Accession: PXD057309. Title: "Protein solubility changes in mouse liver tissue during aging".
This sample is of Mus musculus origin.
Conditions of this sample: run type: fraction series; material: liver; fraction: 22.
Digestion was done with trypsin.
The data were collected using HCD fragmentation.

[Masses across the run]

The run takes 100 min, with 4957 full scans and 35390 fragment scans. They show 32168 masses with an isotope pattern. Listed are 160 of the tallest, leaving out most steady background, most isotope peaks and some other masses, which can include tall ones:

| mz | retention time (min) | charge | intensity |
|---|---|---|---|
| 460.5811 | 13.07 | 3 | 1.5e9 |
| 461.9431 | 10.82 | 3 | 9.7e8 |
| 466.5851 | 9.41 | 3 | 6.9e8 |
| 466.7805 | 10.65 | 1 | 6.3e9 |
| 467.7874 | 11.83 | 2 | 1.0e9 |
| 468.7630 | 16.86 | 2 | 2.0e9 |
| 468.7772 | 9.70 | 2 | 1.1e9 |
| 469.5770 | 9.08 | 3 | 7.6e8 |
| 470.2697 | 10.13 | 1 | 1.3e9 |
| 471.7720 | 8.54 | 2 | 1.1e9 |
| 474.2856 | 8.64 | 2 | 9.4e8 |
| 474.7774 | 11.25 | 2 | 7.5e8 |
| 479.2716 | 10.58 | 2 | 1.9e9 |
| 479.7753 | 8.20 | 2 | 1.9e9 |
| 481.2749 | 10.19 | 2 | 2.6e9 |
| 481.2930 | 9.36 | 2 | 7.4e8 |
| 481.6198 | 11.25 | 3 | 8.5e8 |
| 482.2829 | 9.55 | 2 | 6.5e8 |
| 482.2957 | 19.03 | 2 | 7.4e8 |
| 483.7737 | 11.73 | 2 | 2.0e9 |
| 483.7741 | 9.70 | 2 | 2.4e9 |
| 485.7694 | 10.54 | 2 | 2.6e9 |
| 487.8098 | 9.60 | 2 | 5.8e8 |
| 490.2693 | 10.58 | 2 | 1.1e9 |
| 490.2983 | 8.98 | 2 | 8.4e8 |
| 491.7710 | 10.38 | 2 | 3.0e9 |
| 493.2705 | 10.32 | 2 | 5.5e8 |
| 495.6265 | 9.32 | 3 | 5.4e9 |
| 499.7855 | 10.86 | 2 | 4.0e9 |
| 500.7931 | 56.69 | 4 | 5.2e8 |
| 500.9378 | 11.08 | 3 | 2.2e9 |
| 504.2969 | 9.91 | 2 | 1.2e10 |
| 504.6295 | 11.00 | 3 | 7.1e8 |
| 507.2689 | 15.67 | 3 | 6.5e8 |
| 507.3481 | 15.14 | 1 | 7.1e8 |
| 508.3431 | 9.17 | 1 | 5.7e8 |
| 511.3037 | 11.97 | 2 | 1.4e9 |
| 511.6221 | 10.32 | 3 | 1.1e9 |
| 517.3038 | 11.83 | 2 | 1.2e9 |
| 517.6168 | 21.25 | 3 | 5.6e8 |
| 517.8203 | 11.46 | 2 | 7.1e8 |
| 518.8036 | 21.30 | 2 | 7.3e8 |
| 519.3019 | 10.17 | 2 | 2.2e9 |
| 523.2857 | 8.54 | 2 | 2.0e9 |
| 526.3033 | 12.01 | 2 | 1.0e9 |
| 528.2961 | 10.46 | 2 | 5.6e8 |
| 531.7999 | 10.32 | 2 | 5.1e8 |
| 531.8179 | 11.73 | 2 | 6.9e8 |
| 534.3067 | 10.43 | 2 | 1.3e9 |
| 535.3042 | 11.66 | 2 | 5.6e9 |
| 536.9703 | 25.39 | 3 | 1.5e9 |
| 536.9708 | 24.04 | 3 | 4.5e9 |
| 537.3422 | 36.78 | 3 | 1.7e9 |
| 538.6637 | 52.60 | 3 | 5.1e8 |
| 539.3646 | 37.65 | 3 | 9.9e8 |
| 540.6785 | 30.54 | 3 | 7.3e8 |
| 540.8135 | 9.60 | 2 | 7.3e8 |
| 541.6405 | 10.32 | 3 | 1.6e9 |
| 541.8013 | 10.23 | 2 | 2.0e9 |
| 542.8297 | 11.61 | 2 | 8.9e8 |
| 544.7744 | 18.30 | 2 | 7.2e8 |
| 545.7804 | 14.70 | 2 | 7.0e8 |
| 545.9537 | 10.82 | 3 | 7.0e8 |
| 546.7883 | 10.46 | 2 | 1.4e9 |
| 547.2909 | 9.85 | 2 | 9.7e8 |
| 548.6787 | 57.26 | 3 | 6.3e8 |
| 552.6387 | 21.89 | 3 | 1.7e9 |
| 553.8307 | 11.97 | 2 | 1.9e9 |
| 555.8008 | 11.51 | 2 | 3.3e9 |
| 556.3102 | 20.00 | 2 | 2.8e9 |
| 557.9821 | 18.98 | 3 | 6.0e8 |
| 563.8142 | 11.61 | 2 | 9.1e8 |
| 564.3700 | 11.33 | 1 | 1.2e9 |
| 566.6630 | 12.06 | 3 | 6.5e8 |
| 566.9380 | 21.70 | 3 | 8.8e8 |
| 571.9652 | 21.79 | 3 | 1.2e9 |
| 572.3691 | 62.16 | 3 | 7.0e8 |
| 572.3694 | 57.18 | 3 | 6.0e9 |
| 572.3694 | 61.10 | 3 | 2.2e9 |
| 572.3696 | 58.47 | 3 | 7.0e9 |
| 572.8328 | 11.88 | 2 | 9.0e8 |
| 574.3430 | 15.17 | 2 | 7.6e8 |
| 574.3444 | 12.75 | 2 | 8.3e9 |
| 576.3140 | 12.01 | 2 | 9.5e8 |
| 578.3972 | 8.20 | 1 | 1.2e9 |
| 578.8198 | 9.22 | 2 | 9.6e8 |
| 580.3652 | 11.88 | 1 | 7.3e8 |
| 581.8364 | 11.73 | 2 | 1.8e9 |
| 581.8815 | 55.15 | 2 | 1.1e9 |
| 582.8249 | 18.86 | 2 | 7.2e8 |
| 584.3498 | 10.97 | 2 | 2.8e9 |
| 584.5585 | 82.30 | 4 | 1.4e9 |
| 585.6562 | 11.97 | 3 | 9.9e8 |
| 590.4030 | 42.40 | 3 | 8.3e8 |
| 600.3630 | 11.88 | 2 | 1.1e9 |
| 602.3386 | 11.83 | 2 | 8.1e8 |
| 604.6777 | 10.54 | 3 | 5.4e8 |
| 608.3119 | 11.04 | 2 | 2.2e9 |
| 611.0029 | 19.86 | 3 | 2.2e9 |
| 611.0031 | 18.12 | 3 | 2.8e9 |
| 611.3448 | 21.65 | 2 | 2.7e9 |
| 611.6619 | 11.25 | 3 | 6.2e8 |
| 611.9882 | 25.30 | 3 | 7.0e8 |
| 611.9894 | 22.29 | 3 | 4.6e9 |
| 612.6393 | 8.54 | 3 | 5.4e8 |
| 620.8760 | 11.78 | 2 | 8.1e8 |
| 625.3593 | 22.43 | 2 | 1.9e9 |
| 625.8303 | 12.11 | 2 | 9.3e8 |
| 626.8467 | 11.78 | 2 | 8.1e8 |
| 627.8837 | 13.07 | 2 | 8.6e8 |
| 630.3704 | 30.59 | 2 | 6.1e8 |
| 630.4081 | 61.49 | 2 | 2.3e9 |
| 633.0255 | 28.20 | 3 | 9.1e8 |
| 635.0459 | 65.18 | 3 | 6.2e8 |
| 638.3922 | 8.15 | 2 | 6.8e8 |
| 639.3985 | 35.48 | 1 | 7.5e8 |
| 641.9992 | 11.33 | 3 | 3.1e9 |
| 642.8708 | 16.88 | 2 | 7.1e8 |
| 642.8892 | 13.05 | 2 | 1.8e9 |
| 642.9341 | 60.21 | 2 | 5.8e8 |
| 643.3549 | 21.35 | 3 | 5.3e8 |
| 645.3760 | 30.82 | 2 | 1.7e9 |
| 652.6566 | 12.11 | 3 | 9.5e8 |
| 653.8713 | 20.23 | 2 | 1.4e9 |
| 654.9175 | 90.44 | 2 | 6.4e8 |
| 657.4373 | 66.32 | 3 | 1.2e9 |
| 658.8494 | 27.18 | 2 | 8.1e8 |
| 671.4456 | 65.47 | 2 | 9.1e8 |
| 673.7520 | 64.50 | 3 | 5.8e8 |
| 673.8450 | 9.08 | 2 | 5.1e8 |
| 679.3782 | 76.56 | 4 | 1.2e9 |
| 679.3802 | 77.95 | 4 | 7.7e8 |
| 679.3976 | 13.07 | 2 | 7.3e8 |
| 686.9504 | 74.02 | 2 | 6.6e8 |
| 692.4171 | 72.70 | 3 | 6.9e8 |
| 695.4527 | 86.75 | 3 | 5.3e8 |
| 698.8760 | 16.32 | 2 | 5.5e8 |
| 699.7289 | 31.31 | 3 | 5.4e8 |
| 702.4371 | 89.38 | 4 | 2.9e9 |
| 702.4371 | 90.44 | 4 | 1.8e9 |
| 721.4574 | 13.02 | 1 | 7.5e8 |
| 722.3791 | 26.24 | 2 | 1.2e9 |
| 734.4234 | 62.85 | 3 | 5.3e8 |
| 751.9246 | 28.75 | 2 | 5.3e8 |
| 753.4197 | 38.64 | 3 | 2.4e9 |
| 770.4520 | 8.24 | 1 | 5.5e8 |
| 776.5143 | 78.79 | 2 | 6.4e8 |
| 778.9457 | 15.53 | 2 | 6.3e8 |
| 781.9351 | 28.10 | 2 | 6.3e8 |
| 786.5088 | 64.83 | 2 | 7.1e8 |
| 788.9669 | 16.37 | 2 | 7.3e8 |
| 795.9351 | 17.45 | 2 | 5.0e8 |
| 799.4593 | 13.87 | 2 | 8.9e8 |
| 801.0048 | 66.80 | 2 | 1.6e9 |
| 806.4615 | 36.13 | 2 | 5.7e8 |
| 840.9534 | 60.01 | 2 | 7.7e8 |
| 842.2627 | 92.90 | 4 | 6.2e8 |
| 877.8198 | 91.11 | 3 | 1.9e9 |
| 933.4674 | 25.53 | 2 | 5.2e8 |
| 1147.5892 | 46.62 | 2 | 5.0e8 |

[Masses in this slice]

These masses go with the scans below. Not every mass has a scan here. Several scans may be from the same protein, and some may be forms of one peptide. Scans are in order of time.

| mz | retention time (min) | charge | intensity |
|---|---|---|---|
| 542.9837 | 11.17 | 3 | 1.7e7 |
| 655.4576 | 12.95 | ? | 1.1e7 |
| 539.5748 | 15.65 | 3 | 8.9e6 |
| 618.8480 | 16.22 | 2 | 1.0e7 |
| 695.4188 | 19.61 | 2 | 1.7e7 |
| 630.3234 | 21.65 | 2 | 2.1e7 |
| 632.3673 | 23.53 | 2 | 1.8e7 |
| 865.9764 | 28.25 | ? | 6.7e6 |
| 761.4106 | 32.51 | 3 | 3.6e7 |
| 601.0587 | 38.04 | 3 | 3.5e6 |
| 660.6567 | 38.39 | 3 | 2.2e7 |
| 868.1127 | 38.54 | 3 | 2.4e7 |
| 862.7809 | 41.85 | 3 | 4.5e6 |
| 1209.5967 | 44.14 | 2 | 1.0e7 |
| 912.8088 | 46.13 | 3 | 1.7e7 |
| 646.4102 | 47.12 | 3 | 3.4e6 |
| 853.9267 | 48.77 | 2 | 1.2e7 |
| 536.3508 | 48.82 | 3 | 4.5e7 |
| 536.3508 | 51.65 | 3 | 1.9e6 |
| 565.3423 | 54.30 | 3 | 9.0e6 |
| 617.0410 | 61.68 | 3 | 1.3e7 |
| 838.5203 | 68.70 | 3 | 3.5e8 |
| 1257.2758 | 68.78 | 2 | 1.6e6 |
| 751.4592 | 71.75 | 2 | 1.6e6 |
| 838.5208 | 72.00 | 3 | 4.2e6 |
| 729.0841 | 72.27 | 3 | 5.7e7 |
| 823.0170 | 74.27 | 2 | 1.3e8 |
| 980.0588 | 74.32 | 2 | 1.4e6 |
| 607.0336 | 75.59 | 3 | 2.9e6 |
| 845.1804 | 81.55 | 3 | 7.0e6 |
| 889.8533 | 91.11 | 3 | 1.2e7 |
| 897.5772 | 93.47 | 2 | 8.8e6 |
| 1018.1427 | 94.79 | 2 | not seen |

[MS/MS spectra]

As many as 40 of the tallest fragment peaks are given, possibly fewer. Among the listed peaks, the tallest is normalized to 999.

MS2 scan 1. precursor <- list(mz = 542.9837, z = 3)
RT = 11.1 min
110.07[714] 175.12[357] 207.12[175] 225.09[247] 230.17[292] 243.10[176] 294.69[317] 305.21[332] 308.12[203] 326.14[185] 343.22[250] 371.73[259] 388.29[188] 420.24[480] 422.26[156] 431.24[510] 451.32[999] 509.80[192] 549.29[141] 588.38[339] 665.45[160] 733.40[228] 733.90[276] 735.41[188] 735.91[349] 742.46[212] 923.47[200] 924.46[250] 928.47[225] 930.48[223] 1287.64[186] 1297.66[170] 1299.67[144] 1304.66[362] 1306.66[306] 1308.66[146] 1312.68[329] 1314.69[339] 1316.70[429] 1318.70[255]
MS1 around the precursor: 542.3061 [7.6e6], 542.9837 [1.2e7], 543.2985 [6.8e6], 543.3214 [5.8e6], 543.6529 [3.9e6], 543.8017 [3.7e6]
Best hit: (+304.21)-DEQRETLK(+304.21)
Confidence: highly likely
Annotated peaks: 451.32 [y1]; 665.45 [y3]; 420.24 [b1]; 549.29 [b2]; 305.21 [whole tag]

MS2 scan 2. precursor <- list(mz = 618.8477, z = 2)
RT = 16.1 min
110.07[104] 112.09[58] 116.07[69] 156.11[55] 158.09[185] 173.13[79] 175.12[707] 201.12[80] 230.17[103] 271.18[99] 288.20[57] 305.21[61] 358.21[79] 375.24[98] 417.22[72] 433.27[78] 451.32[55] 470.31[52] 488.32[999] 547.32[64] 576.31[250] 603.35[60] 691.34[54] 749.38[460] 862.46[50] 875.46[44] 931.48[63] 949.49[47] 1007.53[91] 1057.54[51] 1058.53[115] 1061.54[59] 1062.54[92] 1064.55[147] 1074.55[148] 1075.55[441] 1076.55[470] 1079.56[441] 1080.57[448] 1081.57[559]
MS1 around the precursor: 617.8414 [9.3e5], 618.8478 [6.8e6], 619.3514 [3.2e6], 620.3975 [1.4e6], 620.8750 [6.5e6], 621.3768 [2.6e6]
Best hit: (+304.21)-GANSDISLR
Confidence: almost certain
Annotated peaks: 175.12 [y1]; 288.20 [y2]; 375.24 [y3]; 488.32 [y4]; 603.35 [y5]; 875.46 [y8]; 433.27 [b2]; 547.32 [b3]; 749.38 [b5]; 862.46 [b6]; 949.49 [b7]; 158.09 [y1-NH3]; 271.18 [y2-NH3]; 358.21 [y3-NH3]; 470.31 [y4-H2O]; 931.48 [b7-H2O]; 173.13 [int(IS-CO)]; 201.12 [int(IS)]; 112.09 [imm(R-NH3)]; 305.21 [whole tag]

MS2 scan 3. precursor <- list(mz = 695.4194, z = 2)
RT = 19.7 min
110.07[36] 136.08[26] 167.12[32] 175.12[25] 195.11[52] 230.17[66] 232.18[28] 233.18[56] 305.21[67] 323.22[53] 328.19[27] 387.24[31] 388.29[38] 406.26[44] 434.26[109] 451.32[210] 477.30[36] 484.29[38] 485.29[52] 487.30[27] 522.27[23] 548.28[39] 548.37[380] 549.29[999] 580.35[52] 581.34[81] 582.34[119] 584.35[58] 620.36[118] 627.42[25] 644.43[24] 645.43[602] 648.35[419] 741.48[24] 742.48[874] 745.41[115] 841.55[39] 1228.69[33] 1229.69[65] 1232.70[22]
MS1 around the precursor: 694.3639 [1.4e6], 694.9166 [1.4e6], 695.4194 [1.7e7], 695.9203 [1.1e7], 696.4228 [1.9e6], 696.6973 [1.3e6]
Best hit: (+304.21)-EDVPPPK(+304.21)
Confidence: almost certain
Annotated peaks: 451.32 [y1]; 548.37 [y2]; 645.43 [y3]; 742.48 [y4]; 841.55 [y5]; 434.26 [b1]; 549.29 [b2]; 648.35 [b3]; 745.41 [b4]; 627.42 [y3-H2O]; 406.26 [a1]; 620.36 [a3]; 167.12 [int(PP-CO)]; 195.11 [int(PP)]; 305.21 [whole tag]

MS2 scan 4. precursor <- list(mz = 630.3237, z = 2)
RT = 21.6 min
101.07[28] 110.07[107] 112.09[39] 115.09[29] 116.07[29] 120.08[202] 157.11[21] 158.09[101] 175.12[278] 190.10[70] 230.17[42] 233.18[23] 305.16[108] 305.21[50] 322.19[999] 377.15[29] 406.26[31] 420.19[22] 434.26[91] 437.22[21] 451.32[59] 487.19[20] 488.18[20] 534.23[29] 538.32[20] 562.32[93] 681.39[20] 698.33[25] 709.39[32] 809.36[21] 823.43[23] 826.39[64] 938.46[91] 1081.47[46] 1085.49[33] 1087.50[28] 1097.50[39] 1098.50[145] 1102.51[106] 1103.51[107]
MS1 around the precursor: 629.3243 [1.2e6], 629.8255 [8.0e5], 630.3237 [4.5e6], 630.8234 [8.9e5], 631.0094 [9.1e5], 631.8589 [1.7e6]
Best hit: (+304.21)-EQFNDFR
Confidence: almost certain
Annotated peaks: 175.12 [y1]; 322.19 [y2]; 437.22 [y3]; 698.33 [y5]; 826.39 [y6]; 434.26 [b1]; 562.32 [b2]; 709.39 [b3]; 823.43 [b4]; 938.46 [b5]; 157.11 [y1-H2O]; 158.09 [y1-NH3]; 305.16 [y2-NH3]; 420.19 [y3-NH3]; 534.23 [y4-NH3]; 809.36 [y6-NH3]; 406.26 [a1]; 681.39 [a3]; 377.15 [int(FND)]; 101.07 [imm(Q)]; 112.09 [imm(R-NH3)]; 120.08 [imm(F)]; 305.21 [whole tag]

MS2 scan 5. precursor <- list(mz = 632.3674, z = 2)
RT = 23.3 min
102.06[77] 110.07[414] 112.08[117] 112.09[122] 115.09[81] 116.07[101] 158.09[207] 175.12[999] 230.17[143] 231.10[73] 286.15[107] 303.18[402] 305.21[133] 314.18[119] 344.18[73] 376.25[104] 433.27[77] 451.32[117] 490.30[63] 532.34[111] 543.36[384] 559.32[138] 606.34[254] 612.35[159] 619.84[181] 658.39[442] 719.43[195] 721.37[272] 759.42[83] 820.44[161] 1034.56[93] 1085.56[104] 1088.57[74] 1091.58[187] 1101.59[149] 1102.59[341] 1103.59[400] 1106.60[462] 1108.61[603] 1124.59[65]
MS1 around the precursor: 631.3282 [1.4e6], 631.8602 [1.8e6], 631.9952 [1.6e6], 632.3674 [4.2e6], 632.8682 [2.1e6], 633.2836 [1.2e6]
Best hit: (+304.21)-ATELIEQR
Confidence: almost certain
Annotated peaks: 175.12 [y1]; 303.18 [y2]; 658.39 [y5]; 376.25 [b1]; 606.34 [b3]; 719.43 [b4]; 158.09 [y1-NH3]; 286.15 [y2-NH3]; 344.18 [int(TEL)]; 102.06 [imm(E)]; 112.09 [imm(R-NH3)]; 305.21 [whole tag]

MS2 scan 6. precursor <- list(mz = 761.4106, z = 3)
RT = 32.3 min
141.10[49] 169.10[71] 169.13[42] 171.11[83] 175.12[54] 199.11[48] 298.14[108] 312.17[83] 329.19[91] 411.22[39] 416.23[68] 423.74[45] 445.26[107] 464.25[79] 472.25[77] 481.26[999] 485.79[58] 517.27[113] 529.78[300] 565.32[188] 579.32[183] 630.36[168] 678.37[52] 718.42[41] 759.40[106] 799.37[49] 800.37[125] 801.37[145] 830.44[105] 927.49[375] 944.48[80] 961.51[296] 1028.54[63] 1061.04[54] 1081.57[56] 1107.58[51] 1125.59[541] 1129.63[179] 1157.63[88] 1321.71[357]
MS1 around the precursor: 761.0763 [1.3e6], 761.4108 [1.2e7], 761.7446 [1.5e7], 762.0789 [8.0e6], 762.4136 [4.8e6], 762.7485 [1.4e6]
Best hit: (+304.21)-RAGEQDPVPTPAELTSPGR
Confidence: almost certain
Annotated peaks: 175.12 [y1]; 329.19 [y3]; 416.23 [y4]; 517.27 [y5]; 630.36 [y6]; 759.40 [y7]; 830.44 [y8]; 927.49 [y9]; 464.25 [y9²⁺]; 1028.54 [y10]; 1125.59 [y11]; 1321.71 [y13]; 718.42 [b4]; 423.74 [b5²⁺]; 961.51 [b6]; 481.26 [b6²⁺]; 529.78 [b7²⁺]; 1157.63 [b8]; 579.32 [b8²⁺]; 678.37 [b10²⁺]; 312.17 [y3-NH3]; 1107.58 [y11-H2O]; 944.48 [b6-NH3]; 472.25 [b6-H2O²⁺]; 1129.63 [a8]; 141.10 [int(PA-CO)]; 169.10 [int(PA)]; 171.11 [int(PT-CO)]; 199.11 [int(PT)]; 298.14 [int(PAE)]; 411.22 [int(PAEL)]

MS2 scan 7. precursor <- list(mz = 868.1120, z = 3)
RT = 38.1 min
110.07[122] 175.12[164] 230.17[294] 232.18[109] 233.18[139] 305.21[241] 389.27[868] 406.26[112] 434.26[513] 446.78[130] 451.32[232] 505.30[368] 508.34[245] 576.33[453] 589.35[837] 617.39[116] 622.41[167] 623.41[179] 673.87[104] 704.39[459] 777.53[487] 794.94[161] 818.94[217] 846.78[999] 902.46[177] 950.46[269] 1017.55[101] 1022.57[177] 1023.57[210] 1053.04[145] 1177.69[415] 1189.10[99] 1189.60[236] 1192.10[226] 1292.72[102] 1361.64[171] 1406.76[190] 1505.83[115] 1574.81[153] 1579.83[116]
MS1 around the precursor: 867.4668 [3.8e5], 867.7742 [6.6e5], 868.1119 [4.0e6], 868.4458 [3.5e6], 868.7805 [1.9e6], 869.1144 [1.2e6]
Best hit: (+304.21)-EAAQMDM(+15.99)VNDGVEDLRGK(+304.21)
Confidence: more likely than not
Close rivals: (+304.21)-EAAQM(+15.99)DMVNDGVEDLRGK(+304.21) [less likely]
These differ only in where the modification sits.
Annotated peaks under the best match: 451.32 [y1]; 508.34 [y2]; 777.53 [y4]; 389.27 [y4²⁺]; 446.78 [y5²⁺]; 1177.69 [y8]; 589.35 [y8²⁺]; 1292.72 [y9]; 1406.76 [y10]; 1505.83 [y11]; 434.26 [b1]; 505.30 [b2]; 576.33 [b3]; 704.39 [b4]; 950.46 [b6]; 1361.64 [b10-CH4SO]; 406.26 [a1]; 846.78 [parent-CH4SO³⁺]; 305.21 [whole tag]

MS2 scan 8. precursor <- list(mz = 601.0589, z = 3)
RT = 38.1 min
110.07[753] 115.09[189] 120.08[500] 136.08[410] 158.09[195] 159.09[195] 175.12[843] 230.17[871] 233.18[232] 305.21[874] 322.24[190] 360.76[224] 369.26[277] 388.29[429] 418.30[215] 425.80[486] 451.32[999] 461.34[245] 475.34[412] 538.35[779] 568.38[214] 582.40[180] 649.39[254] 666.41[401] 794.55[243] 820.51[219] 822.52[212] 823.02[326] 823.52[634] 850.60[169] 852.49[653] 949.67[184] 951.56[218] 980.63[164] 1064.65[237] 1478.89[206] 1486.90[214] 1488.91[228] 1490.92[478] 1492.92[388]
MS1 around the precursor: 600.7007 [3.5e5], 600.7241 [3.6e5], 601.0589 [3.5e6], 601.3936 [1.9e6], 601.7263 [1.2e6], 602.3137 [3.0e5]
Best hit: (+304.21)-K(+304.21)LEQRSK(+304.21)
Confidence: almost certain
Annotated peaks: 451.32 [y1]; 538.35 [y2]; 822.52 [y4]; 951.56 [y5]; 1064.65 [y6]; 369.26 [b1²⁺]; 850.60 [b2]; 425.80 [b2²⁺]; 305.21 [whole tag]

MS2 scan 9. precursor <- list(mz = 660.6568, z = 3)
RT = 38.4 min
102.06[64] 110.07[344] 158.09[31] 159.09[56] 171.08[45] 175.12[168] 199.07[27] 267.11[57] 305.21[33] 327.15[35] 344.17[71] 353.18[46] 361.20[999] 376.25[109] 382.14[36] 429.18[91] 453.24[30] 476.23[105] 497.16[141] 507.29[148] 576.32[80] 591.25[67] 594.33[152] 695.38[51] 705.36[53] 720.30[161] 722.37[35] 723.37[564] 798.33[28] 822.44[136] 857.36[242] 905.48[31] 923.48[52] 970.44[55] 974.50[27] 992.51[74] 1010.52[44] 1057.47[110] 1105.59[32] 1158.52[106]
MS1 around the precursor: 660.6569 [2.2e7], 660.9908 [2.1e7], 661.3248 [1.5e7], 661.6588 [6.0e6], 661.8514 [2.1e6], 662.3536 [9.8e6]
Best hit: (+304.21)-AMSEVTSLHEDDWR
Confidence: almost certain
Annotated peaks: 175.12 [y1]; 361.20 [y2]; 476.23 [y3]; 591.25 [y4]; 720.30 [y5]; 857.36 [y6]; 429.18 [y6²⁺]; 970.44 [y7]; 1057.47 [y8]; 1158.52 [y9]; 376.25 [b1]; 507.29 [b2]; 594.33 [b3]; 723.37 [b4]; 822.44 [b5]; 923.48 [b6]; 1010.52 [b7]; 158.09 [y1-NH3]; 344.17 [y2-NH3]; 576.32 [b3-H2O]; 705.36 [b4-H2O]; 905.48 [b6-H2O]; 992.51 [b7-H2O]; 1105.59 [b8-H2O]; 695.38 [a4]; 267.11 [int(HE)]; 382.14 [int(HED)]; 497.16 [int(HEDD)]; 102.06 [imm(E)]; 110.07 [imm(H)]; 159.09 [imm(W)]; 305.21 [whole tag]

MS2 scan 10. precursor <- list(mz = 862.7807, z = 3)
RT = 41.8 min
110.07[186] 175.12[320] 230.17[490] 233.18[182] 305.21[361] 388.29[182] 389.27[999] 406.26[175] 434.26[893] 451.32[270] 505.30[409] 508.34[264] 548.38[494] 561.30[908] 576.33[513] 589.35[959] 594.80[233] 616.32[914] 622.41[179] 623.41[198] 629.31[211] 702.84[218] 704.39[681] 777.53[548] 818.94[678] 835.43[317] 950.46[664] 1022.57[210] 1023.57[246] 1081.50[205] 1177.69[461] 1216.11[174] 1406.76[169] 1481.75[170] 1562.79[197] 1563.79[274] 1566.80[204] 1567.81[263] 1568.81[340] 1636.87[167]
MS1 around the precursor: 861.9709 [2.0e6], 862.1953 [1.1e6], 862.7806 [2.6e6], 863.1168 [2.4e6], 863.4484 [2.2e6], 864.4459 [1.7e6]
Best hit: (+304.21)-EAAQMDMVNDGVEDLRGK(+304.21)
Confidence: almost certain
Annotated peaks: 451.32 [y1]; 508.34 [y2]; 777.53 [y4]; 389.27 [y4²⁺]; 1177.69 [y8]; 589.35 [y8²⁺]; 1406.76 [y10]; 1636.87 [y12]; 818.94 [y12²⁺]; 434.26 [b1]; 505.30 [b2]; 576.33 [b3]; 704.39 [b4]; 835.43 [b5]; 950.46 [b6]; 1081.50 [b7]; 406.26 [a1]; 305.21 [whole tag]

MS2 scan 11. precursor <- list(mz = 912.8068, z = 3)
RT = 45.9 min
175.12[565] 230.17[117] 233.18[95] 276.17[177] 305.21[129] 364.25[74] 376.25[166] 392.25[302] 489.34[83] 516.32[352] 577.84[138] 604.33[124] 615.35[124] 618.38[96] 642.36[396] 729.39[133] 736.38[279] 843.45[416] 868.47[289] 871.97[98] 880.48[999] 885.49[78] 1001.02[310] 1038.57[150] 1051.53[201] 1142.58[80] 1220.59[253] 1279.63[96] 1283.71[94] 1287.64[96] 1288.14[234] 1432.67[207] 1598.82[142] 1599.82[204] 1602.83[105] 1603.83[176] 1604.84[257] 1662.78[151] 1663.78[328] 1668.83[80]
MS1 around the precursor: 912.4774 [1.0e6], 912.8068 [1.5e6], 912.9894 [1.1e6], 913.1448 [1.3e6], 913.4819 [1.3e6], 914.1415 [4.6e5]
Best hit: (+304.21)-STQDLSDVSTDEVGIPLRNTER
Confidence: highly likely
Annotated peaks: 175.12 [y1]; 885.49 [y7]; 577.84 [y10²⁺]; 1283.71 [y11]; 642.36 [y11²⁺]; 843.45 [y15²⁺]; 1001.02 [y18²⁺]; 392.25 [b1]; 736.38 [b4]; 1051.53 [b7]; 868.47 [y7-NH3]; 1038.57 [y9-NH3]; 604.33 [b3-NH3]; 1220.59 [b9-NH3]; 364.25 [a1]; 305.21 [whole tag]

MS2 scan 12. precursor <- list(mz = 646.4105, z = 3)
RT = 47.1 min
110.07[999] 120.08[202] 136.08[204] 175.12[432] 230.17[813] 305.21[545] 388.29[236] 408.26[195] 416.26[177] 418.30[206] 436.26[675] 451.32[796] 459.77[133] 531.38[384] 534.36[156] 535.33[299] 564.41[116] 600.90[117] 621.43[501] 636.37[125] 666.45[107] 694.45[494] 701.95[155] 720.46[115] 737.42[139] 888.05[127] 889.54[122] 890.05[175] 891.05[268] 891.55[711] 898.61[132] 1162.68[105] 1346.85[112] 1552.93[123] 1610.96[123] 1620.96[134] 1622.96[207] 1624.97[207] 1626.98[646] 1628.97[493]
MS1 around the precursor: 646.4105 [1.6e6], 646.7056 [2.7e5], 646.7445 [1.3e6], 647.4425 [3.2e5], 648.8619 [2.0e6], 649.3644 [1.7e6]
Best hit: (+304.21)-MVTTFK(+304.21)GIK(+304.21)
Confidence: almost certain
Annotated peaks: 451.32 [y1]; 564.41 [y2]; 621.43 [y3]; 600.90 [y5²⁺]; 701.95 [y7²⁺]; 436.26 [b1]; 535.33 [b2]; 636.37 [b3]; 737.42 [b4]; 408.26 [a1]; 120.08 [imm(F)]; 305.21 [whole tag]

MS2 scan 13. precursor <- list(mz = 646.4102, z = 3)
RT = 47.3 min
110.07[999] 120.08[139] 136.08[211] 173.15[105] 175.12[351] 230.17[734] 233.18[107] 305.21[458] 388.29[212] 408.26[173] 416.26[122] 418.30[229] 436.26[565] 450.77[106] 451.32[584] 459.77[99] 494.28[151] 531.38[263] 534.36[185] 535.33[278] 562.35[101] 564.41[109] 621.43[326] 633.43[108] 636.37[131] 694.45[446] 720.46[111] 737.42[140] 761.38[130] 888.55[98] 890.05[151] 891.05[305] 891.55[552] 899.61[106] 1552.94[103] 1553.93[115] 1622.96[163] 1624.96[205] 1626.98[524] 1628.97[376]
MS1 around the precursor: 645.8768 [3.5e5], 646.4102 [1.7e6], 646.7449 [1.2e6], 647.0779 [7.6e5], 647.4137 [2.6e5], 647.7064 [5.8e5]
The same precursor as scan 12 and at about the same time. Recurring here: scan 12's b1, b2, b3, b4, y1, y2 and y3.
Best hit: (+304.21)-MVTTFK(+304.21)GIK(+304.21)
Confidence: almost certain
Annotated peaks: 451.32 [y1]; 564.41 [y2]; 621.43 [y3]; 436.26 [b1]; 535.33 [b2]; 636.37 [b3]; 737.42 [b4]; 408.26 [a1]; 120.08 [imm(F)]; 305.21 [whole tag]

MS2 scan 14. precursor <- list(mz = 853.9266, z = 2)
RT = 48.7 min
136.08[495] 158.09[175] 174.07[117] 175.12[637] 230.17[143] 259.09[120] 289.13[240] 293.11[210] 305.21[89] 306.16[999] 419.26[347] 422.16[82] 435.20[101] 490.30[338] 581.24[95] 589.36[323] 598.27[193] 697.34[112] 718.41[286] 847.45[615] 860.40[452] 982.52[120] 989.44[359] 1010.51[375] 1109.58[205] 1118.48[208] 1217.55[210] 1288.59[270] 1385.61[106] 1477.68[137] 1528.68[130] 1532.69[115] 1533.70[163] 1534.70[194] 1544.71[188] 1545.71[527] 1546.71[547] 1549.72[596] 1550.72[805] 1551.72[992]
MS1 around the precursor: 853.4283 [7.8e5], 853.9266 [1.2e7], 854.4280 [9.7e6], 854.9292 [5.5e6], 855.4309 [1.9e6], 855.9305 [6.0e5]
Best hit: (+304.21)-NAVEEYVYEMR
Confidence: almost certain
Annotated peaks: 175.12 [y1]; 306.16 [y2]; 435.20 [y3]; 598.27 [y4]; 697.34 [y5]; 860.40 [y6]; 989.44 [y7]; 1118.48 [y8]; 1217.55 [y9]; 1288.59 [y10]; 419.26 [b1]; 490.30 [b2]; 589.36 [b3]; 718.41 [b4]; 847.45 [b5]; 1010.51 [b6]; 1109.58 [b7]; 158.09 [y1-NH3]; 289.13 [y2-NH3]; 581.24 [y4-NH3]; 982.52 [a6]; 259.09 [int(EE)]; 293.11 [int(EY)]; 422.16 [int(EEY)]; 136.08 [imm(Y)]; 305.21 [whole tag]

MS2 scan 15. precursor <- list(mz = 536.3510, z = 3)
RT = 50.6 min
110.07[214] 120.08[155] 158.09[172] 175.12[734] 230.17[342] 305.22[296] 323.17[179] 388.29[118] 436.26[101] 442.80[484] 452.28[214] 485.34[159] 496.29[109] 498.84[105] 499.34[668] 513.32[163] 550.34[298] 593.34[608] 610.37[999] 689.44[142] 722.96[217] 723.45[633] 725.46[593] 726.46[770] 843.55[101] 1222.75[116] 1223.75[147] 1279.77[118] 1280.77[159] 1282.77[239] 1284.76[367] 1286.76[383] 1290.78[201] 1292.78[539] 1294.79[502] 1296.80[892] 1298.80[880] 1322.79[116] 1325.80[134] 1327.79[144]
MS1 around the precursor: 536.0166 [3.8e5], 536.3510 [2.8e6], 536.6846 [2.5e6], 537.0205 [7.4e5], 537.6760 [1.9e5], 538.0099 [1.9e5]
Best hit: (+304.21)-FK(+304.21)LPPQLR
Confidence: almost certain
Annotated peaks: 175.12 [y1]; 513.32 [y4]; 610.37 [y5]; 723.45 [y6]; 452.28 [b1]; 442.80 [b2²⁺]; 499.34 [b3²⁺]; 158.09 [y1-NH3]; 496.29 [y4-NH3]; 593.34 [y5-NH3]; 323.17 [int(PPQ)]; 436.26 [int(LPPQ)]; 120.08 [imm(F)]; 305.22 [whole tag]

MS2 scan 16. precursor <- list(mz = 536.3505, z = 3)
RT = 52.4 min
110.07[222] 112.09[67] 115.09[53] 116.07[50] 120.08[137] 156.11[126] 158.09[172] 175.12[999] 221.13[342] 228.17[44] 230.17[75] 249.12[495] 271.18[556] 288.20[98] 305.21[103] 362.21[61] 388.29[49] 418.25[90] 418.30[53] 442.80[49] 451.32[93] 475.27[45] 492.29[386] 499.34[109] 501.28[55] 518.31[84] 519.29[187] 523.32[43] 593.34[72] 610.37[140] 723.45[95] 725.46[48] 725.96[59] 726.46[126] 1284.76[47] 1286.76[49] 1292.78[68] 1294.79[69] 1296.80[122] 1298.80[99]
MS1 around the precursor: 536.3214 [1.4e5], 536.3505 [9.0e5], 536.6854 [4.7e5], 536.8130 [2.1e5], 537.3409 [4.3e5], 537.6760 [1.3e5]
Same precursor as scan 15, but 2 min later. The peaks in common include scan 15's b2²⁺, b3²⁺, y1, y5 and y6.
Best hit: (+304.21)-FK(+304.21)LPPQLR
Confidence: almost certain
Annotated peaks: 175.12 [y1]; 288.20 [y2]; 610.37 [y5]; 723.45 [y6]; 442.80 [b2²⁺]; 499.34 [b3²⁺]; 158.09 [y1-NH3]; 271.18 [y2-NH3]; 593.34 [y5-NH3]; 112.09 [imm(R-NH3)]; 120.08 [imm(F)]; 305.21 [whole tag]

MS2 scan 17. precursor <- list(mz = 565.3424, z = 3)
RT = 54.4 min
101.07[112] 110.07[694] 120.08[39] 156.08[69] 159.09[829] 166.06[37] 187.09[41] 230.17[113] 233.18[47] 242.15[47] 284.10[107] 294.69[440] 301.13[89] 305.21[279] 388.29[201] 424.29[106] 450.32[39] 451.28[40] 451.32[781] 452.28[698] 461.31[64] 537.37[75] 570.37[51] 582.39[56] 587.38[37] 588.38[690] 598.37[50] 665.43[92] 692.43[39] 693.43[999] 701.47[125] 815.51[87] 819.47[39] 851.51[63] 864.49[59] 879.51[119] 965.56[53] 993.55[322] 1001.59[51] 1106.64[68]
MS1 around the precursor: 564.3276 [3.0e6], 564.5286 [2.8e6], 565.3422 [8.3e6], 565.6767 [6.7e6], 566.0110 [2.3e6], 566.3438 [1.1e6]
Best hit: (+304.21)-FIQWNIHK(+304.21)
Confidence: almost certain
Annotated peaks: 451.32 [y1]; 588.38 [y2]; 294.69 [y2²⁺]; 701.47 [y3]; 815.51 [y4]; 1001.59 [y5]; 452.28 [b1]; 693.43 [b3]; 879.51 [b4]; 993.55 [b5]; 1106.64 [b6]; 570.37 [y2-H2O]; 424.29 [a1]; 537.37 [a2]; 665.43 [a3]; 851.51 [a4]; 965.56 [a5]; 242.15 [int(IQ)]; 301.13 [int(WN)]; 101.07 [imm(Q)]; 110.07 [imm(H)]; 120.08 [imm(F)]; 159.09 [imm(W)]; 305.21 [whole tag]

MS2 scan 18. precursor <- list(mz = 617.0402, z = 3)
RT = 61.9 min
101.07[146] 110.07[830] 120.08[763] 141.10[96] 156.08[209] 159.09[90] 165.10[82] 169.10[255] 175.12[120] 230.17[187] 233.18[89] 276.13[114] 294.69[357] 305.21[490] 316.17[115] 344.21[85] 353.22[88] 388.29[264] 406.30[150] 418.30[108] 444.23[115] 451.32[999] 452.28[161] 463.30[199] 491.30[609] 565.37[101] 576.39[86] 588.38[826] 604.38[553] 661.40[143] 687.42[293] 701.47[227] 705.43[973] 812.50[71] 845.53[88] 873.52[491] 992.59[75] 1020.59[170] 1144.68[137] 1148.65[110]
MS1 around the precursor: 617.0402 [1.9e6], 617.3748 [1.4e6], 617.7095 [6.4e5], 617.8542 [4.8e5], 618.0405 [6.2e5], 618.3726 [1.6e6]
Best hit: (+304.21)-WITPAFQIHK(+304.21)
Confidence: almost certain
Annotated peaks: 451.32 [y1]; 588.38 [y2]; 294.69 [y2²⁺]; 701.47 [y3]; 1144.68 [y7]; 491.30 [b1]; 604.38 [b2]; 705.43 [b3]; 873.52 [b5]; 1020.59 [b6]; 1148.65 [b7]; 812.50 [y4-NH3]; 687.42 [b3-H2O]; 463.30 [a1]; 576.39 [a2]; 845.53 [a5]; 992.59 [a6]; 141.10 [int(PA-CO)]; 169.10 [int(PA)]; 276.13 [int(FQ)]; 316.17 [int(PAF)]; 444.23 [int(PAFQ)]; 101.07 [imm(Q)]; 110.07 [imm(H)]; 120.08 [imm(F)]; 159.09 [imm(W)]; 305.21 [whole tag]

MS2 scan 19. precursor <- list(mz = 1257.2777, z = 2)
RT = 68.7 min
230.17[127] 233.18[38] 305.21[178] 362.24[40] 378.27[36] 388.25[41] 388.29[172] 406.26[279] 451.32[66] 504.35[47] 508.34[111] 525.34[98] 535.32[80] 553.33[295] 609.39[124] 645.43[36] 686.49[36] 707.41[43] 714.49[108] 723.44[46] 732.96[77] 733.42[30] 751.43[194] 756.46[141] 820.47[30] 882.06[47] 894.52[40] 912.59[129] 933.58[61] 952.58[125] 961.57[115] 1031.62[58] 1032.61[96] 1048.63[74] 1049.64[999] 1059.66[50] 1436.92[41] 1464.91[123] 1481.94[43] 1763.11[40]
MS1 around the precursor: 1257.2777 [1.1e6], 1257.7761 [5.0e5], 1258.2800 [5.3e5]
Best hit: (+304.21)-TFPTPIAK(+304.21)PPVFTGK(+304.21)
Confidence: almost certain
Annotated peaks: 451.32 [y1]; 508.34 [y2]; 609.39 [y3]; 756.46 [y4]; 952.58 [y6]; 1049.64 [y7]; 1481.94 [y8]; 1763.11 [y11]; 882.06 [y11²⁺]; 406.26 [b1]; 553.33 [b2]; 751.43 [b4]; 961.57 [b6]; 1032.61 [b7]; 1464.91 [b8]; 732.96 [b8²⁺]; 1031.62 [y7-H2O]; 535.32 [b2-H2O]; 733.42 [b4-H2O]; 378.27 [a1]; 525.34 [a2]; 723.44 [a4]; 933.58 [a6]; 1436.92 [a8]; 504.35 [int(AK(+304.21))]; 714.49 [int(PIAK(+304.21))]; 912.59 [int(PTPIAK(+304.21))]; 305.21 [whole tag]

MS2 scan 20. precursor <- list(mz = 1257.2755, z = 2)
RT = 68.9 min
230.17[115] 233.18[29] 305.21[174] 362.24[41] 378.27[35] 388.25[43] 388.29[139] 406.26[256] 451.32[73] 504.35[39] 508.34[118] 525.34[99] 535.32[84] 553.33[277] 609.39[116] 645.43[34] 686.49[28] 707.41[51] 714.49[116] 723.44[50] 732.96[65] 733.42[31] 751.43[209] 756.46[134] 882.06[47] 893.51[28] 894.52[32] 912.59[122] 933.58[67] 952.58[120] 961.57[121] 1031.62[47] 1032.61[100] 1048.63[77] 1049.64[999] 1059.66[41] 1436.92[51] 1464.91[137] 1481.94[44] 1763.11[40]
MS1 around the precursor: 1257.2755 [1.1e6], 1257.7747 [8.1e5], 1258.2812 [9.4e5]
Same precursor as scan 19 and at about the same time. Shared peaks include that scan's y2, y3, y4, y6, y7, y8, y11 and y11²⁺.
Best hit: (+304.21)-TFPTPIAK(+304.21)PPVFTGK(+304.21)
Confidence: almost certain
Annotated peaks: 451.32 [y1]; 508.34 [y2]; 609.39 [y3]; 756.46 [y4]; 952.58 [y6]; 1049.64 [y7]; 1481.94 [y8]; 1763.11 [y11]; 882.06 [y11²⁺]; 406.26 [b1]; 553.33 [b2]; 751.43 [b4]; 961.57 [b6]; 1032.61 [b7]; 1464.91 [b8]; 732.96 [b8²⁺]; 1031.62 [y7-H2O]; 535.32 [b2-H2O]; 733.42 [b4-H2O]; 378.27 [a1]; 525.34 [a2]; 723.44 [a4]; 933.58 [a6]; 1436.92 [a8]; 504.35 [int(AK(+304.21))]; 714.49 [int(PIAK(+304.21))]; 912.59 [int(PTPIAK(+304.21))]; 305.21 [whole tag]

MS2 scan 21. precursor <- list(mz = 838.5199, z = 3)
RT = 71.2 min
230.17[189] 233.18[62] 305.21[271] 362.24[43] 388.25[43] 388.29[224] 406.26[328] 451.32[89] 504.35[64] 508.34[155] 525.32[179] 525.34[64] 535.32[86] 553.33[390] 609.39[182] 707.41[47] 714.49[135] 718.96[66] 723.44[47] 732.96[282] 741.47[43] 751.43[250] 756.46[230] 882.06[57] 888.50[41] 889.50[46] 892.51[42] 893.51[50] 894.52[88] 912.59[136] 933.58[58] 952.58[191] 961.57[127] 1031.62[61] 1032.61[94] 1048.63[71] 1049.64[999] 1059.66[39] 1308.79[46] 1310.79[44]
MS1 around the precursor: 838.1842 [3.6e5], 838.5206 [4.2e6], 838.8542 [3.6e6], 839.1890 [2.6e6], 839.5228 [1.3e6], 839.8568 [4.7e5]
Same neutral mass as scan 20, in a different charge state, but 2 min later. Recurring here: that scan's b8²⁺, y1, y2, y3, y4, y6, y7 and y11²⁺.
Best hit: (+304.21)-TFPTPIAK(+304.21)PPVFTGK(+304.21)
Confidence: almost certain
Annotated peaks: 451.32 [y1]; 508.34 [y2]; 609.39 [y3]; 756.46 [y4]; 952.58 [y6]; 1049.64 [y7]; 525.32 [y7²⁺]; 741.47 [y8²⁺]; 882.06 [y11²⁺]; 406.26 [b1]; 553.33 [b2]; 751.43 [b4]; 961.57 [b6]; 1032.61 [b7]; 732.96 [b8²⁺]; 1031.62 [y7-H2O]; 535.32 [b2-H2O]; 525.34 [a2]; 723.44 [a4]; 933.58 [a6]; 504.35 [int(AK(+304.21))]; 714.49 [int(PIAK(+304.21))]; 912.59 [int(PTPIAK(+304.21))]; 305.21 [whole tag]

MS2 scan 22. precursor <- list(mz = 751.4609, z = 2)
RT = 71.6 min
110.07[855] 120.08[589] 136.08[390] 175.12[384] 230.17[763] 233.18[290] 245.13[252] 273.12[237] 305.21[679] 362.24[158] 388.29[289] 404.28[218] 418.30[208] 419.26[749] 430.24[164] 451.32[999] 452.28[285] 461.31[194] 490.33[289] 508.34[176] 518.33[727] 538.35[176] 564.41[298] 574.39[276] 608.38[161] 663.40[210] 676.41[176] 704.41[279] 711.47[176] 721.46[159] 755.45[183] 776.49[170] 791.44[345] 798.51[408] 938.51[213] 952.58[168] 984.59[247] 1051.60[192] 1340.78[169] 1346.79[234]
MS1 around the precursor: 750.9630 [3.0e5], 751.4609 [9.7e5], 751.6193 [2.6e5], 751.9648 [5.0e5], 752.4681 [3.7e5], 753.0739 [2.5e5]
Best hit: (+304.21)-NVWSFLK(+304.21)
Confidence: almost certain
Annotated peaks: 451.32 [y1]; 564.41 [y2]; 711.47 [y3]; 798.51 [y4]; 984.59 [y5]; 419.26 [b1]; 518.33 [b2]; 704.41 [b3]; 791.44 [b4]; 938.51 [b5]; 1051.60 [b6]; 490.33 [a2]; 676.41 [a3]; 120.08 [imm(F)]; 305.21 [whole tag]

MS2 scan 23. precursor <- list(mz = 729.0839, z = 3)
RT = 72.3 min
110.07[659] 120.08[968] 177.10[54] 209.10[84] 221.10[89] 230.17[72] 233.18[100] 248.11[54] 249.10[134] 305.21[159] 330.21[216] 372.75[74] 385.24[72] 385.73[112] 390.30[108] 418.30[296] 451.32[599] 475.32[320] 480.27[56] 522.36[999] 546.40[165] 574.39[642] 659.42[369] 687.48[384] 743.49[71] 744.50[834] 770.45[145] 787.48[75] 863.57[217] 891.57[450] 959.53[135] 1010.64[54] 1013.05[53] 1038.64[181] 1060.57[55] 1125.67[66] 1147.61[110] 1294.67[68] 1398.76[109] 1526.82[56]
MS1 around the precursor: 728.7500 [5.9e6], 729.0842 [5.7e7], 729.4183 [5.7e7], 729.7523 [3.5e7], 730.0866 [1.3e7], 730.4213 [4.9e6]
Best hit: (+304.21)-LGVLGFFSTGDQHAK(+304.21)
Confidence: almost certain
Annotated peaks: 451.32 [y1]; 522.36 [y2]; 659.42 [y3]; 330.21 [y3²⁺]; 787.48 [y4]; 959.53 [y6]; 480.27 [y6²⁺]; 1060.57 [y7]; 1147.61 [y8]; 1294.67 [y9]; 418.30 [b1]; 475.32 [b2]; 574.39 [b3]; 687.48 [b4]; 744.50 [b5]; 891.57 [b6]; 1038.64 [b7]; 1125.67 [b8]; 1398.76 [b11]; 1526.82 [b12]; 770.45 [y4-NH3]; 385.73 [y4-NH3²⁺]; 390.30 [a1]; 546.40 [a3]; 863.57 [a6]; 1010.64 [a7]; 209.10 [int(HA)]; 110.07 [imm(H)]; 120.08 [imm(F)]; 305.21 [whole tag]

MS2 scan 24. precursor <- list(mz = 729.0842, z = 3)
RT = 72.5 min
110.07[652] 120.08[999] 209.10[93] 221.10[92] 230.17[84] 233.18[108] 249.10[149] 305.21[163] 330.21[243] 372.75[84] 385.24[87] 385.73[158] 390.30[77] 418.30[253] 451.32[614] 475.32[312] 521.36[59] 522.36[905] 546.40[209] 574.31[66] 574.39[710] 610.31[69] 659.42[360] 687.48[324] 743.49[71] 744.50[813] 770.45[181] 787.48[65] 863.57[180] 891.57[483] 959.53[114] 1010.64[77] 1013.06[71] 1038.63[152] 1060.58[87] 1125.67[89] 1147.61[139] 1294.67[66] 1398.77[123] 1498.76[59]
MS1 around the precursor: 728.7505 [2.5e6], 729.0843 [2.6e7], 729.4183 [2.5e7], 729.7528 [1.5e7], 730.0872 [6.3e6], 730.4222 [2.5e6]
The same precursor as scan 23 and at about the same time. The peaks in common include scan 23's y2, y3, y3²⁺, y4, y6, y7, y8 and y9.
Best hit: (+304.21)-LGVLGFFSTGDQHAK(+304.21)
Confidence: almost certain
Annotated peaks: 451.32 [y1]; 522.36 [y2]; 659.42 [y3]; 330.21 [y3²⁺]; 787.48 [y4]; 959.53 [y6]; 1060.58 [y7]; 1147.61 [y8]; 574.31 [y8²⁺]; 1294.67 [y9]; 1498.76 [y11]; 418.30 [b1]; 475.32 [b2]; 574.39 [b3]; 687.48 [b4]; 744.50 [b5]; 891.57 [b6]; 1038.63 [b7]; 1125.67 [b8]; 1398.77 [b11]; 770.45 [y4-NH3]; 385.73 [y4-NH3²⁺]; 390.30 [a1]; 546.40 [a3]; 863.57 [a6]; 1010.64 [a7]; 209.10 [int(HA)]; 110.07 [imm(H)]; 120.08 [imm(F)]; 305.21 [whole tag]

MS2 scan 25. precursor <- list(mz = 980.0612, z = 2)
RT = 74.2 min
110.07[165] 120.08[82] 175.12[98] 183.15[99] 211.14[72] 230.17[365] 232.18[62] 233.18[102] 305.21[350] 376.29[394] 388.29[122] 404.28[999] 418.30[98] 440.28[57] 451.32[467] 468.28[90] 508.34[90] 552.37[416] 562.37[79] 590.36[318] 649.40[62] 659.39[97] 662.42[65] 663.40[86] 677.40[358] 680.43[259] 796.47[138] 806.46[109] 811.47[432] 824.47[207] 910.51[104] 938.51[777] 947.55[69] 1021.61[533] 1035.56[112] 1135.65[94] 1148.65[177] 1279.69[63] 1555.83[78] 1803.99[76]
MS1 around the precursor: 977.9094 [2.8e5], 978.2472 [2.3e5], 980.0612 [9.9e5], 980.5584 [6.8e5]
Best hit: (+304.21)-VWSFNPIMQTK(+304.21)
Confidence: almost certain
Annotated peaks: 451.32 [y1]; 552.37 [y2]; 680.43 [y3]; 811.47 [y4]; 1021.61 [y6]; 1135.65 [y7]; 1555.83 [y10]; 404.28 [b1]; 590.36 [b2]; 677.40 [b3]; 824.47 [b4]; 938.51 [b5]; 1035.56 [b6]; 1148.65 [b7]; 1279.69 [b8]; 662.42 [y3-H2O]; 663.40 [y3-NH3]; 659.39 [b3-H2O]; 806.46 [b4-H2O]; 376.29 [a1]; 562.37 [a2]; 649.40 [a3]; 796.47 [a4]; 910.51 [a5]; 183.15 [int(PI-CO)]; 211.14 [int(PI)]; 120.08 [imm(F)]; 305.21 [whole tag]

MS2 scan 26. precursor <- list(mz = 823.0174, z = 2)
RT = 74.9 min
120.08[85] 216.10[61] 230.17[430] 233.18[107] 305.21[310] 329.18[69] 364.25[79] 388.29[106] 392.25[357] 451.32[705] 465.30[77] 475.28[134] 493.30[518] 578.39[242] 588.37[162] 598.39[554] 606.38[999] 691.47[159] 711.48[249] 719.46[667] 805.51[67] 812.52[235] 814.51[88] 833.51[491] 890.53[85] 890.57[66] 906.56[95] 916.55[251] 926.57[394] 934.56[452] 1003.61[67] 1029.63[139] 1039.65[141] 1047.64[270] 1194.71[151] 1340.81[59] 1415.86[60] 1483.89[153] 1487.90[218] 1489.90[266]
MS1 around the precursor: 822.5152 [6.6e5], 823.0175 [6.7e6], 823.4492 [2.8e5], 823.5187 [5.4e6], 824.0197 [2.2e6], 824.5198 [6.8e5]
Best hit: (+304.21)-STLINTLFK(+304.21)
Confidence: almost certain
Annotated peaks: 451.32 [y1]; 598.39 [y2]; 711.48 [y3]; 812.52 [y4]; 926.57 [y5]; 1039.65 [y6]; 392.25 [b1]; 493.30 [b2]; 606.38 [b3]; 719.46 [b4]; 833.51 [b5]; 934.56 [b6]; 1047.64 [b7]; 1194.71 [b8]; 475.28 [b2-H2O]; 588.37 [b3-H2O]; 916.55 [b6-H2O]; 1029.63 [b7-H2O]; 364.25 [a1]; 465.30 [a2]; 578.39 [a3]; 691.47 [a4]; 805.51 [a5]; 906.56 [a6]; 814.51 [parent-NH3²⁺]; 216.10 [int(NT)]; 329.18 [int(INT)]; 120.08 [imm(F)]; 305.21 [whole tag]

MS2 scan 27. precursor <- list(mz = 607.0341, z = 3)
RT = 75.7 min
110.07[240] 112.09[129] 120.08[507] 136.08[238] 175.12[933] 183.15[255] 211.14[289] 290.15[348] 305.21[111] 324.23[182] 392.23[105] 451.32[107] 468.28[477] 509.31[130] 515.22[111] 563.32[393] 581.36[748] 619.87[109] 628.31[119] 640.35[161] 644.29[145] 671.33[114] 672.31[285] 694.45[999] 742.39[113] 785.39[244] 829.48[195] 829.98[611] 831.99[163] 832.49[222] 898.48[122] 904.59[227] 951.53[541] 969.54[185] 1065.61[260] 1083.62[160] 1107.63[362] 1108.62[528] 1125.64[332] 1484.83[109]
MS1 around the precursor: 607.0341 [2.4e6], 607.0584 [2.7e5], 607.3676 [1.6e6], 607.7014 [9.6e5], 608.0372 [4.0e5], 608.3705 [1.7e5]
Best hit: (+304.21)-YLLPLILGGREDR
Confidence: almost certain
Annotated peaks: 175.12 [y1]; 290.15 [y2]; 1125.64 [y10]; 563.32 [y10²⁺]; 619.87 [y11²⁺]; 468.28 [b1]; 581.36 [b2]; 694.45 [b3]; 904.59 [b5]; 671.33 [y6-H2O]; 672.31 [y6-NH3]; 785.39 [y7-NH3]; 898.48 [y8-NH3]; 1107.63 [y10-H2O]; 1108.62 [y10-NH3]; 183.15 [int(LP-CO)]; 211.14 [int(LP)]; 324.23 [int(LLP)]; 112.09 [imm(R-NH3)]; 136.08 [imm(Y)]; 305.21 [whole tag]

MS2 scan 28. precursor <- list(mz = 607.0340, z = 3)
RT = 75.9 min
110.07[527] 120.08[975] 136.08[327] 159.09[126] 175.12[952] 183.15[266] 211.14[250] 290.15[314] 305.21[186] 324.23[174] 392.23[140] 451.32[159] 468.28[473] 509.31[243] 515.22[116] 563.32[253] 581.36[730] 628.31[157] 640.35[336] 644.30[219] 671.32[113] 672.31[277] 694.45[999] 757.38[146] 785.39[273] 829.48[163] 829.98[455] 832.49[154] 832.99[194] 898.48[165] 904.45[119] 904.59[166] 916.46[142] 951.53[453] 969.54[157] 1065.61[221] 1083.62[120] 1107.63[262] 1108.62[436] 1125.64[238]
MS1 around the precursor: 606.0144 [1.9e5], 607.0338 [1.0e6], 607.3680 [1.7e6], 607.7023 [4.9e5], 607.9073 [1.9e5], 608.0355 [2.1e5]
Same precursor as scan 27 and at about the same time. Shared peaks include that scan's b1, b2, b3, b5, y1, y2, y10 and y10²⁺.
Best hit: (+304.21)-YLLPLILGGREDR
Confidence: almost certain
Annotated peaks: 175.12 [y1]; 290.15 [y2]; 1125.64 [y10]; 563.32 [y10²⁺]; 468.28 [b1]; 581.36 [b2]; 694.45 [b3]; 904.59 [b5]; 671.32 [y6-H2O]; 672.31 [y6-NH3]; 785.39 [y7-NH3]; 898.48 [y8-NH3]; 1107.63 [y10-H2O]; 1108.62 [y10-NH3]; 183.15 [int(LP-CO)]; 211.14 [int(LP)]; 324.23 [int(LLP)]; 136.08 [imm(Y)]; 305.21 [whole tag]

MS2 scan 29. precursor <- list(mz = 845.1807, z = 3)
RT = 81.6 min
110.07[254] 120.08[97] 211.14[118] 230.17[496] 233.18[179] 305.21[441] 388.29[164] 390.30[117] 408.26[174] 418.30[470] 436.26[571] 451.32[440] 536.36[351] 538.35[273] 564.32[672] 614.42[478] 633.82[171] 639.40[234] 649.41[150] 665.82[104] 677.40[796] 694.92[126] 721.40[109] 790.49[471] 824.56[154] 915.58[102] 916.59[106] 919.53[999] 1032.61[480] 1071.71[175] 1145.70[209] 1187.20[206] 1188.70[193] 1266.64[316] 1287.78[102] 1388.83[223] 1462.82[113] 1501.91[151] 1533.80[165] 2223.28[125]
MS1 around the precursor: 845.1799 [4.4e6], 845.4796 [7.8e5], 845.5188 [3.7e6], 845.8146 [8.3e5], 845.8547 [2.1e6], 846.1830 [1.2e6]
Best hit: (+304.21)-MQLLEIITTDK(+304.21)TSK(+304.21)
Confidence: almost certain
Annotated peaks: 451.32 [y1]; 538.35 [y2]; 639.40 [y3]; 1071.71 [y4]; 536.36 [y4²⁺]; 1287.78 [y6]; 1388.83 [y7]; 694.92 [y7²⁺]; 1501.91 [y8]; 436.26 [b1]; 564.32 [b2]; 677.40 [b3]; 790.49 [b4]; 919.53 [b5]; 1032.61 [b6]; 1145.70 [b7]; 1462.82 [b10]; 408.26 [a1]; 649.41 [a3]; 305.21 [whole tag]

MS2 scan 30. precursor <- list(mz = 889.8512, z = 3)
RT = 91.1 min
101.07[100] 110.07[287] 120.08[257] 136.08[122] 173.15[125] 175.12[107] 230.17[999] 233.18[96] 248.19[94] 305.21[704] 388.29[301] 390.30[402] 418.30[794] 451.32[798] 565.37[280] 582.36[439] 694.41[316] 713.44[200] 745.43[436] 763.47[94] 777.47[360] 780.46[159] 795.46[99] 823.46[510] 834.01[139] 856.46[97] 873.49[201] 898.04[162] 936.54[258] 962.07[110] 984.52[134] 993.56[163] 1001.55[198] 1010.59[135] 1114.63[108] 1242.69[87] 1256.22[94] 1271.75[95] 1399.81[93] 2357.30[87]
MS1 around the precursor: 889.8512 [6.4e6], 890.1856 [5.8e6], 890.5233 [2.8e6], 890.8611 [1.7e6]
Best hit: (+304.21)-LFEELGK(+304.21)QIQQYMK(+304.21)
Confidence: almost certain
Annotated peaks: 451.32 [y1]; 582.36 [y2]; 745.43 [y3]; 873.49 [y4]; 1001.55 [y5]; 1114.63 [y6]; 1242.69 [y7]; 418.30 [b1]; 565.37 [b2]; 694.41 [b3]; 823.46 [b4]; 936.54 [b5]; 993.56 [b6]; 713.44 [b7²⁺]; 777.47 [b8²⁺]; 834.01 [b9²⁺]; 898.04 [b10²⁺]; 962.07 [b11²⁺]; 856.46 [y4-NH3]; 984.52 [y5-NH3]; 390.30 [a1]; 795.46 [a4]; 101.07 [imm(Q)]; 120.08 [imm(F)]; 136.08 [imm(Y)]; 305.21 [whole tag]

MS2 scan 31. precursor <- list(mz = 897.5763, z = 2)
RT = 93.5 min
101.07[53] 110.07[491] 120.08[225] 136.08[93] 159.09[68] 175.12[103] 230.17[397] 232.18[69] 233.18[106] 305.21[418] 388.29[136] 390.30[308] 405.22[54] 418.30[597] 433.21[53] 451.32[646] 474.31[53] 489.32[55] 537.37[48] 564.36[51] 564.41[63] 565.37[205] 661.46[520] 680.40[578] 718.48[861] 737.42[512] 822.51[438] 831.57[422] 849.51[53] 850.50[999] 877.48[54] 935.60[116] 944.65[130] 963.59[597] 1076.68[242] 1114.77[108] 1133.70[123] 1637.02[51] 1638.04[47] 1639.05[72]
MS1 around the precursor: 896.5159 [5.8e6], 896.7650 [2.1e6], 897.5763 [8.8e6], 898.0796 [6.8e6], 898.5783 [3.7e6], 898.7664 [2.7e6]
Best hit: (+304.21)-LFDGLILGPLK(+304.21)
Confidence: almost certain
Annotated peaks: 451.32 [y1]; 564.41 [y2]; 661.46 [y3]; 718.48 [y4]; 831.57 [y5]; 944.65 [y6]; 418.30 [b1]; 565.37 [b2]; 680.40 [b3]; 737.42 [b4]; 850.50 [b5]; 963.59 [b6]; 390.30 [a1]; 537.37 [a2]; 822.51 [a5]; 433.21 [int(FDGL)]; 120.08 [imm(F)]; 305.21 [whole tag]

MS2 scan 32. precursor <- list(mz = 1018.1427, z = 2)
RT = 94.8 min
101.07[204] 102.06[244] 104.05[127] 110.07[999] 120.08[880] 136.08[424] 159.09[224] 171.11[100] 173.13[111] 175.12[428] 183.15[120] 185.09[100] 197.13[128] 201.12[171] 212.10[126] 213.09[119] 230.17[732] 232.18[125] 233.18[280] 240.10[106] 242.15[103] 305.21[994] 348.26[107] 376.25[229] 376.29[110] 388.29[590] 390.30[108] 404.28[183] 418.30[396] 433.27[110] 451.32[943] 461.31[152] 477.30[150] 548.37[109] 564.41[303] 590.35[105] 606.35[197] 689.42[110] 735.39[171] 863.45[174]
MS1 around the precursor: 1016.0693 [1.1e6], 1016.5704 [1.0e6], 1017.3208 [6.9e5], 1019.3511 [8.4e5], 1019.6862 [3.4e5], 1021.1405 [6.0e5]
Best hit: (+304.21)-VGEVLNSILLELK(+304.21)
Confidence: almost certain
Annotated peaks: 451.32 [y1]; 564.41 [y2]; 404.28 [b1]; 461.31 [b2]; 590.35 [b3]; 689.42 [b4]; 376.29 [a1]; 102.06 [imm(E)]; 305.21 [whole tag]

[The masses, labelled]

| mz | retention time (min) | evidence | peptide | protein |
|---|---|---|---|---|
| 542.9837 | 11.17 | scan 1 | (+304.21)-DEQRETLK(+304.21) | Aars1 |
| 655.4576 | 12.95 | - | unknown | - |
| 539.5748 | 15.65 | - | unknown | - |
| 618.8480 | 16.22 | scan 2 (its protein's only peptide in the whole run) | (+304.21)-GANSDISLR | Ints2 (rests on one peptide) |
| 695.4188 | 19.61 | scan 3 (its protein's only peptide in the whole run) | (+304.21)-EDVPPPK(+304.21) | Cxadr (rests on one peptide) |
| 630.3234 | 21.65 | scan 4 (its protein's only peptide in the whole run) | (+304.21)-EQFNDFR | Rcn1 (rests on one peptide) |
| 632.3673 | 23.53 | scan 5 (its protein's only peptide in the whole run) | (+304.21)-ATELIEQR | Ankrd2 (rests on one peptide) |
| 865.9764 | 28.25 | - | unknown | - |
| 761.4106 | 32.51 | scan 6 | (+304.21)-RAGEQDPVPTPAELTSPGR | Sorbs1 |
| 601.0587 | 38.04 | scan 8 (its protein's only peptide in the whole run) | (+304.21)-K(+304.21)LEQRSK(+304.21) | Ankrd1 (rests on one peptide) |
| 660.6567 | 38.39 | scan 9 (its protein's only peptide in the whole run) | (+304.21)-AMSEVTSLHEDDWR | Lsr (rests on one peptide) |
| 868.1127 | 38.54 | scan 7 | (+304.21)-EAAQMDM(+15.99)VNDGVEDLRGK(+304.21) (site uncertain) | Gstp1 |
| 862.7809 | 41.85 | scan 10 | (+304.21)-EAAQMDMVNDGVEDLRGK(+304.21) | Gstp1 |
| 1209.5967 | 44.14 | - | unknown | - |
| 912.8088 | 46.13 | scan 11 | (+304.21)-STQDLSDVSTDEVGIPLRNTER | Sorbs1 |
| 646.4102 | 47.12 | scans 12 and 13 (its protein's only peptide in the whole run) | (+304.21)-MVTTFK(+304.21)GIK(+304.21) | Fabp1 (rests on one peptide) |
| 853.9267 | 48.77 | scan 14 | (+304.21)-NAVEEYVYEMR | Hspa4 |
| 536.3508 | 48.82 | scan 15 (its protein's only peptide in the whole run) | (+304.21)-FK(+304.21)LPPQLR | Hao1 (rests on one peptide) |
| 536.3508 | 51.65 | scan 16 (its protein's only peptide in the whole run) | (+304.21)-FK(+304.21)LPPQLR | Hao1 (rests on one peptide) |
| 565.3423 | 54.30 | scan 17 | (+304.21)-FIQWNIHK(+304.21) | Wdr91 |
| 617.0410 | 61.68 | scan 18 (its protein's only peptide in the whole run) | (+304.21)-WITPAFQIHK(+304.21) | Dusp12 (rests on one peptide) |
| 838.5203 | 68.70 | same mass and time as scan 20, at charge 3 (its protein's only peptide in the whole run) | (+304.21)-TFPTPIAK(+304.21)PPVFTGK(+304.21) | Dbt (rests on one peptide) |
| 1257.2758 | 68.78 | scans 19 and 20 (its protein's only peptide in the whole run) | (+304.21)-TFPTPIAK(+304.21)PPVFTGK(+304.21) | Dbt (rests on one peptide) |
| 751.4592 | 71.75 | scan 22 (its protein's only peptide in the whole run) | (+304.21)-NVWSFLK(+304.21) | Sec31a (rests on one peptide) |
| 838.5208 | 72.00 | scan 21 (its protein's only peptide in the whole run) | (+304.21)-TFPTPIAK(+304.21)PPVFTGK(+304.21) | Dbt (rests on one peptide) |
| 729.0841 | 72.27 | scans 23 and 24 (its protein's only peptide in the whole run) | (+304.21)-LGVLGFFSTGDQHAK(+304.21) | Ces2e (rests on one peptide) |
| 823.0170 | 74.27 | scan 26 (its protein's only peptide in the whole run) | (+304.21)-STLINTLFK(+304.21) | Septin9 (rests on one peptide) |
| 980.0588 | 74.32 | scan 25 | (+304.21)-VWSFNPIMQTK(+304.21) | Wdr91 |
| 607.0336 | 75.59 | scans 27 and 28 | (+304.21)-YLLPLILGGREDR | Pex14 |
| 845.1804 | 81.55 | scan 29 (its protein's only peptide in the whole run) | (+304.21)-MQLLEIITTDK(+304.21)TSK(+304.21) | Hadha (rests on one peptide) |
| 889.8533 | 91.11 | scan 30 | (+304.21)-LFEELGK(+304.21)QIQQYMK(+304.21) | Hspa4 |
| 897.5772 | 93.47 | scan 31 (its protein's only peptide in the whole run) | (+304.21)-LFDGLILGPLK(+304.21) | Irf3 (rests on one peptide) |
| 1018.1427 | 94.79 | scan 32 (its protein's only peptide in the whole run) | (+304.21)-VGEVLNSILLELK(+304.21) | Agt (rests on one peptide) |

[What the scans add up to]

- Scans 6 and 11: 2 peptides of Sorbin and SH3 domain containing 1 (Sorbs1, A0A286YCI8). These scans cover residues 170-188 and 204-225 of its 1290 residues.
- Scans 14 and 30: 2 peptides of Heat shock 70 kDa protein 4 (Hspa4, Q61316). These scans cover residues 620-630 and 699-712 of its 841 residues.
- Scans 17 and 25: 2 peptides of WD repeat-containing protein 91 (Wdr91, Q7TMQ7). These scans cover residues 435-445 and 629-636 of its 748 residues.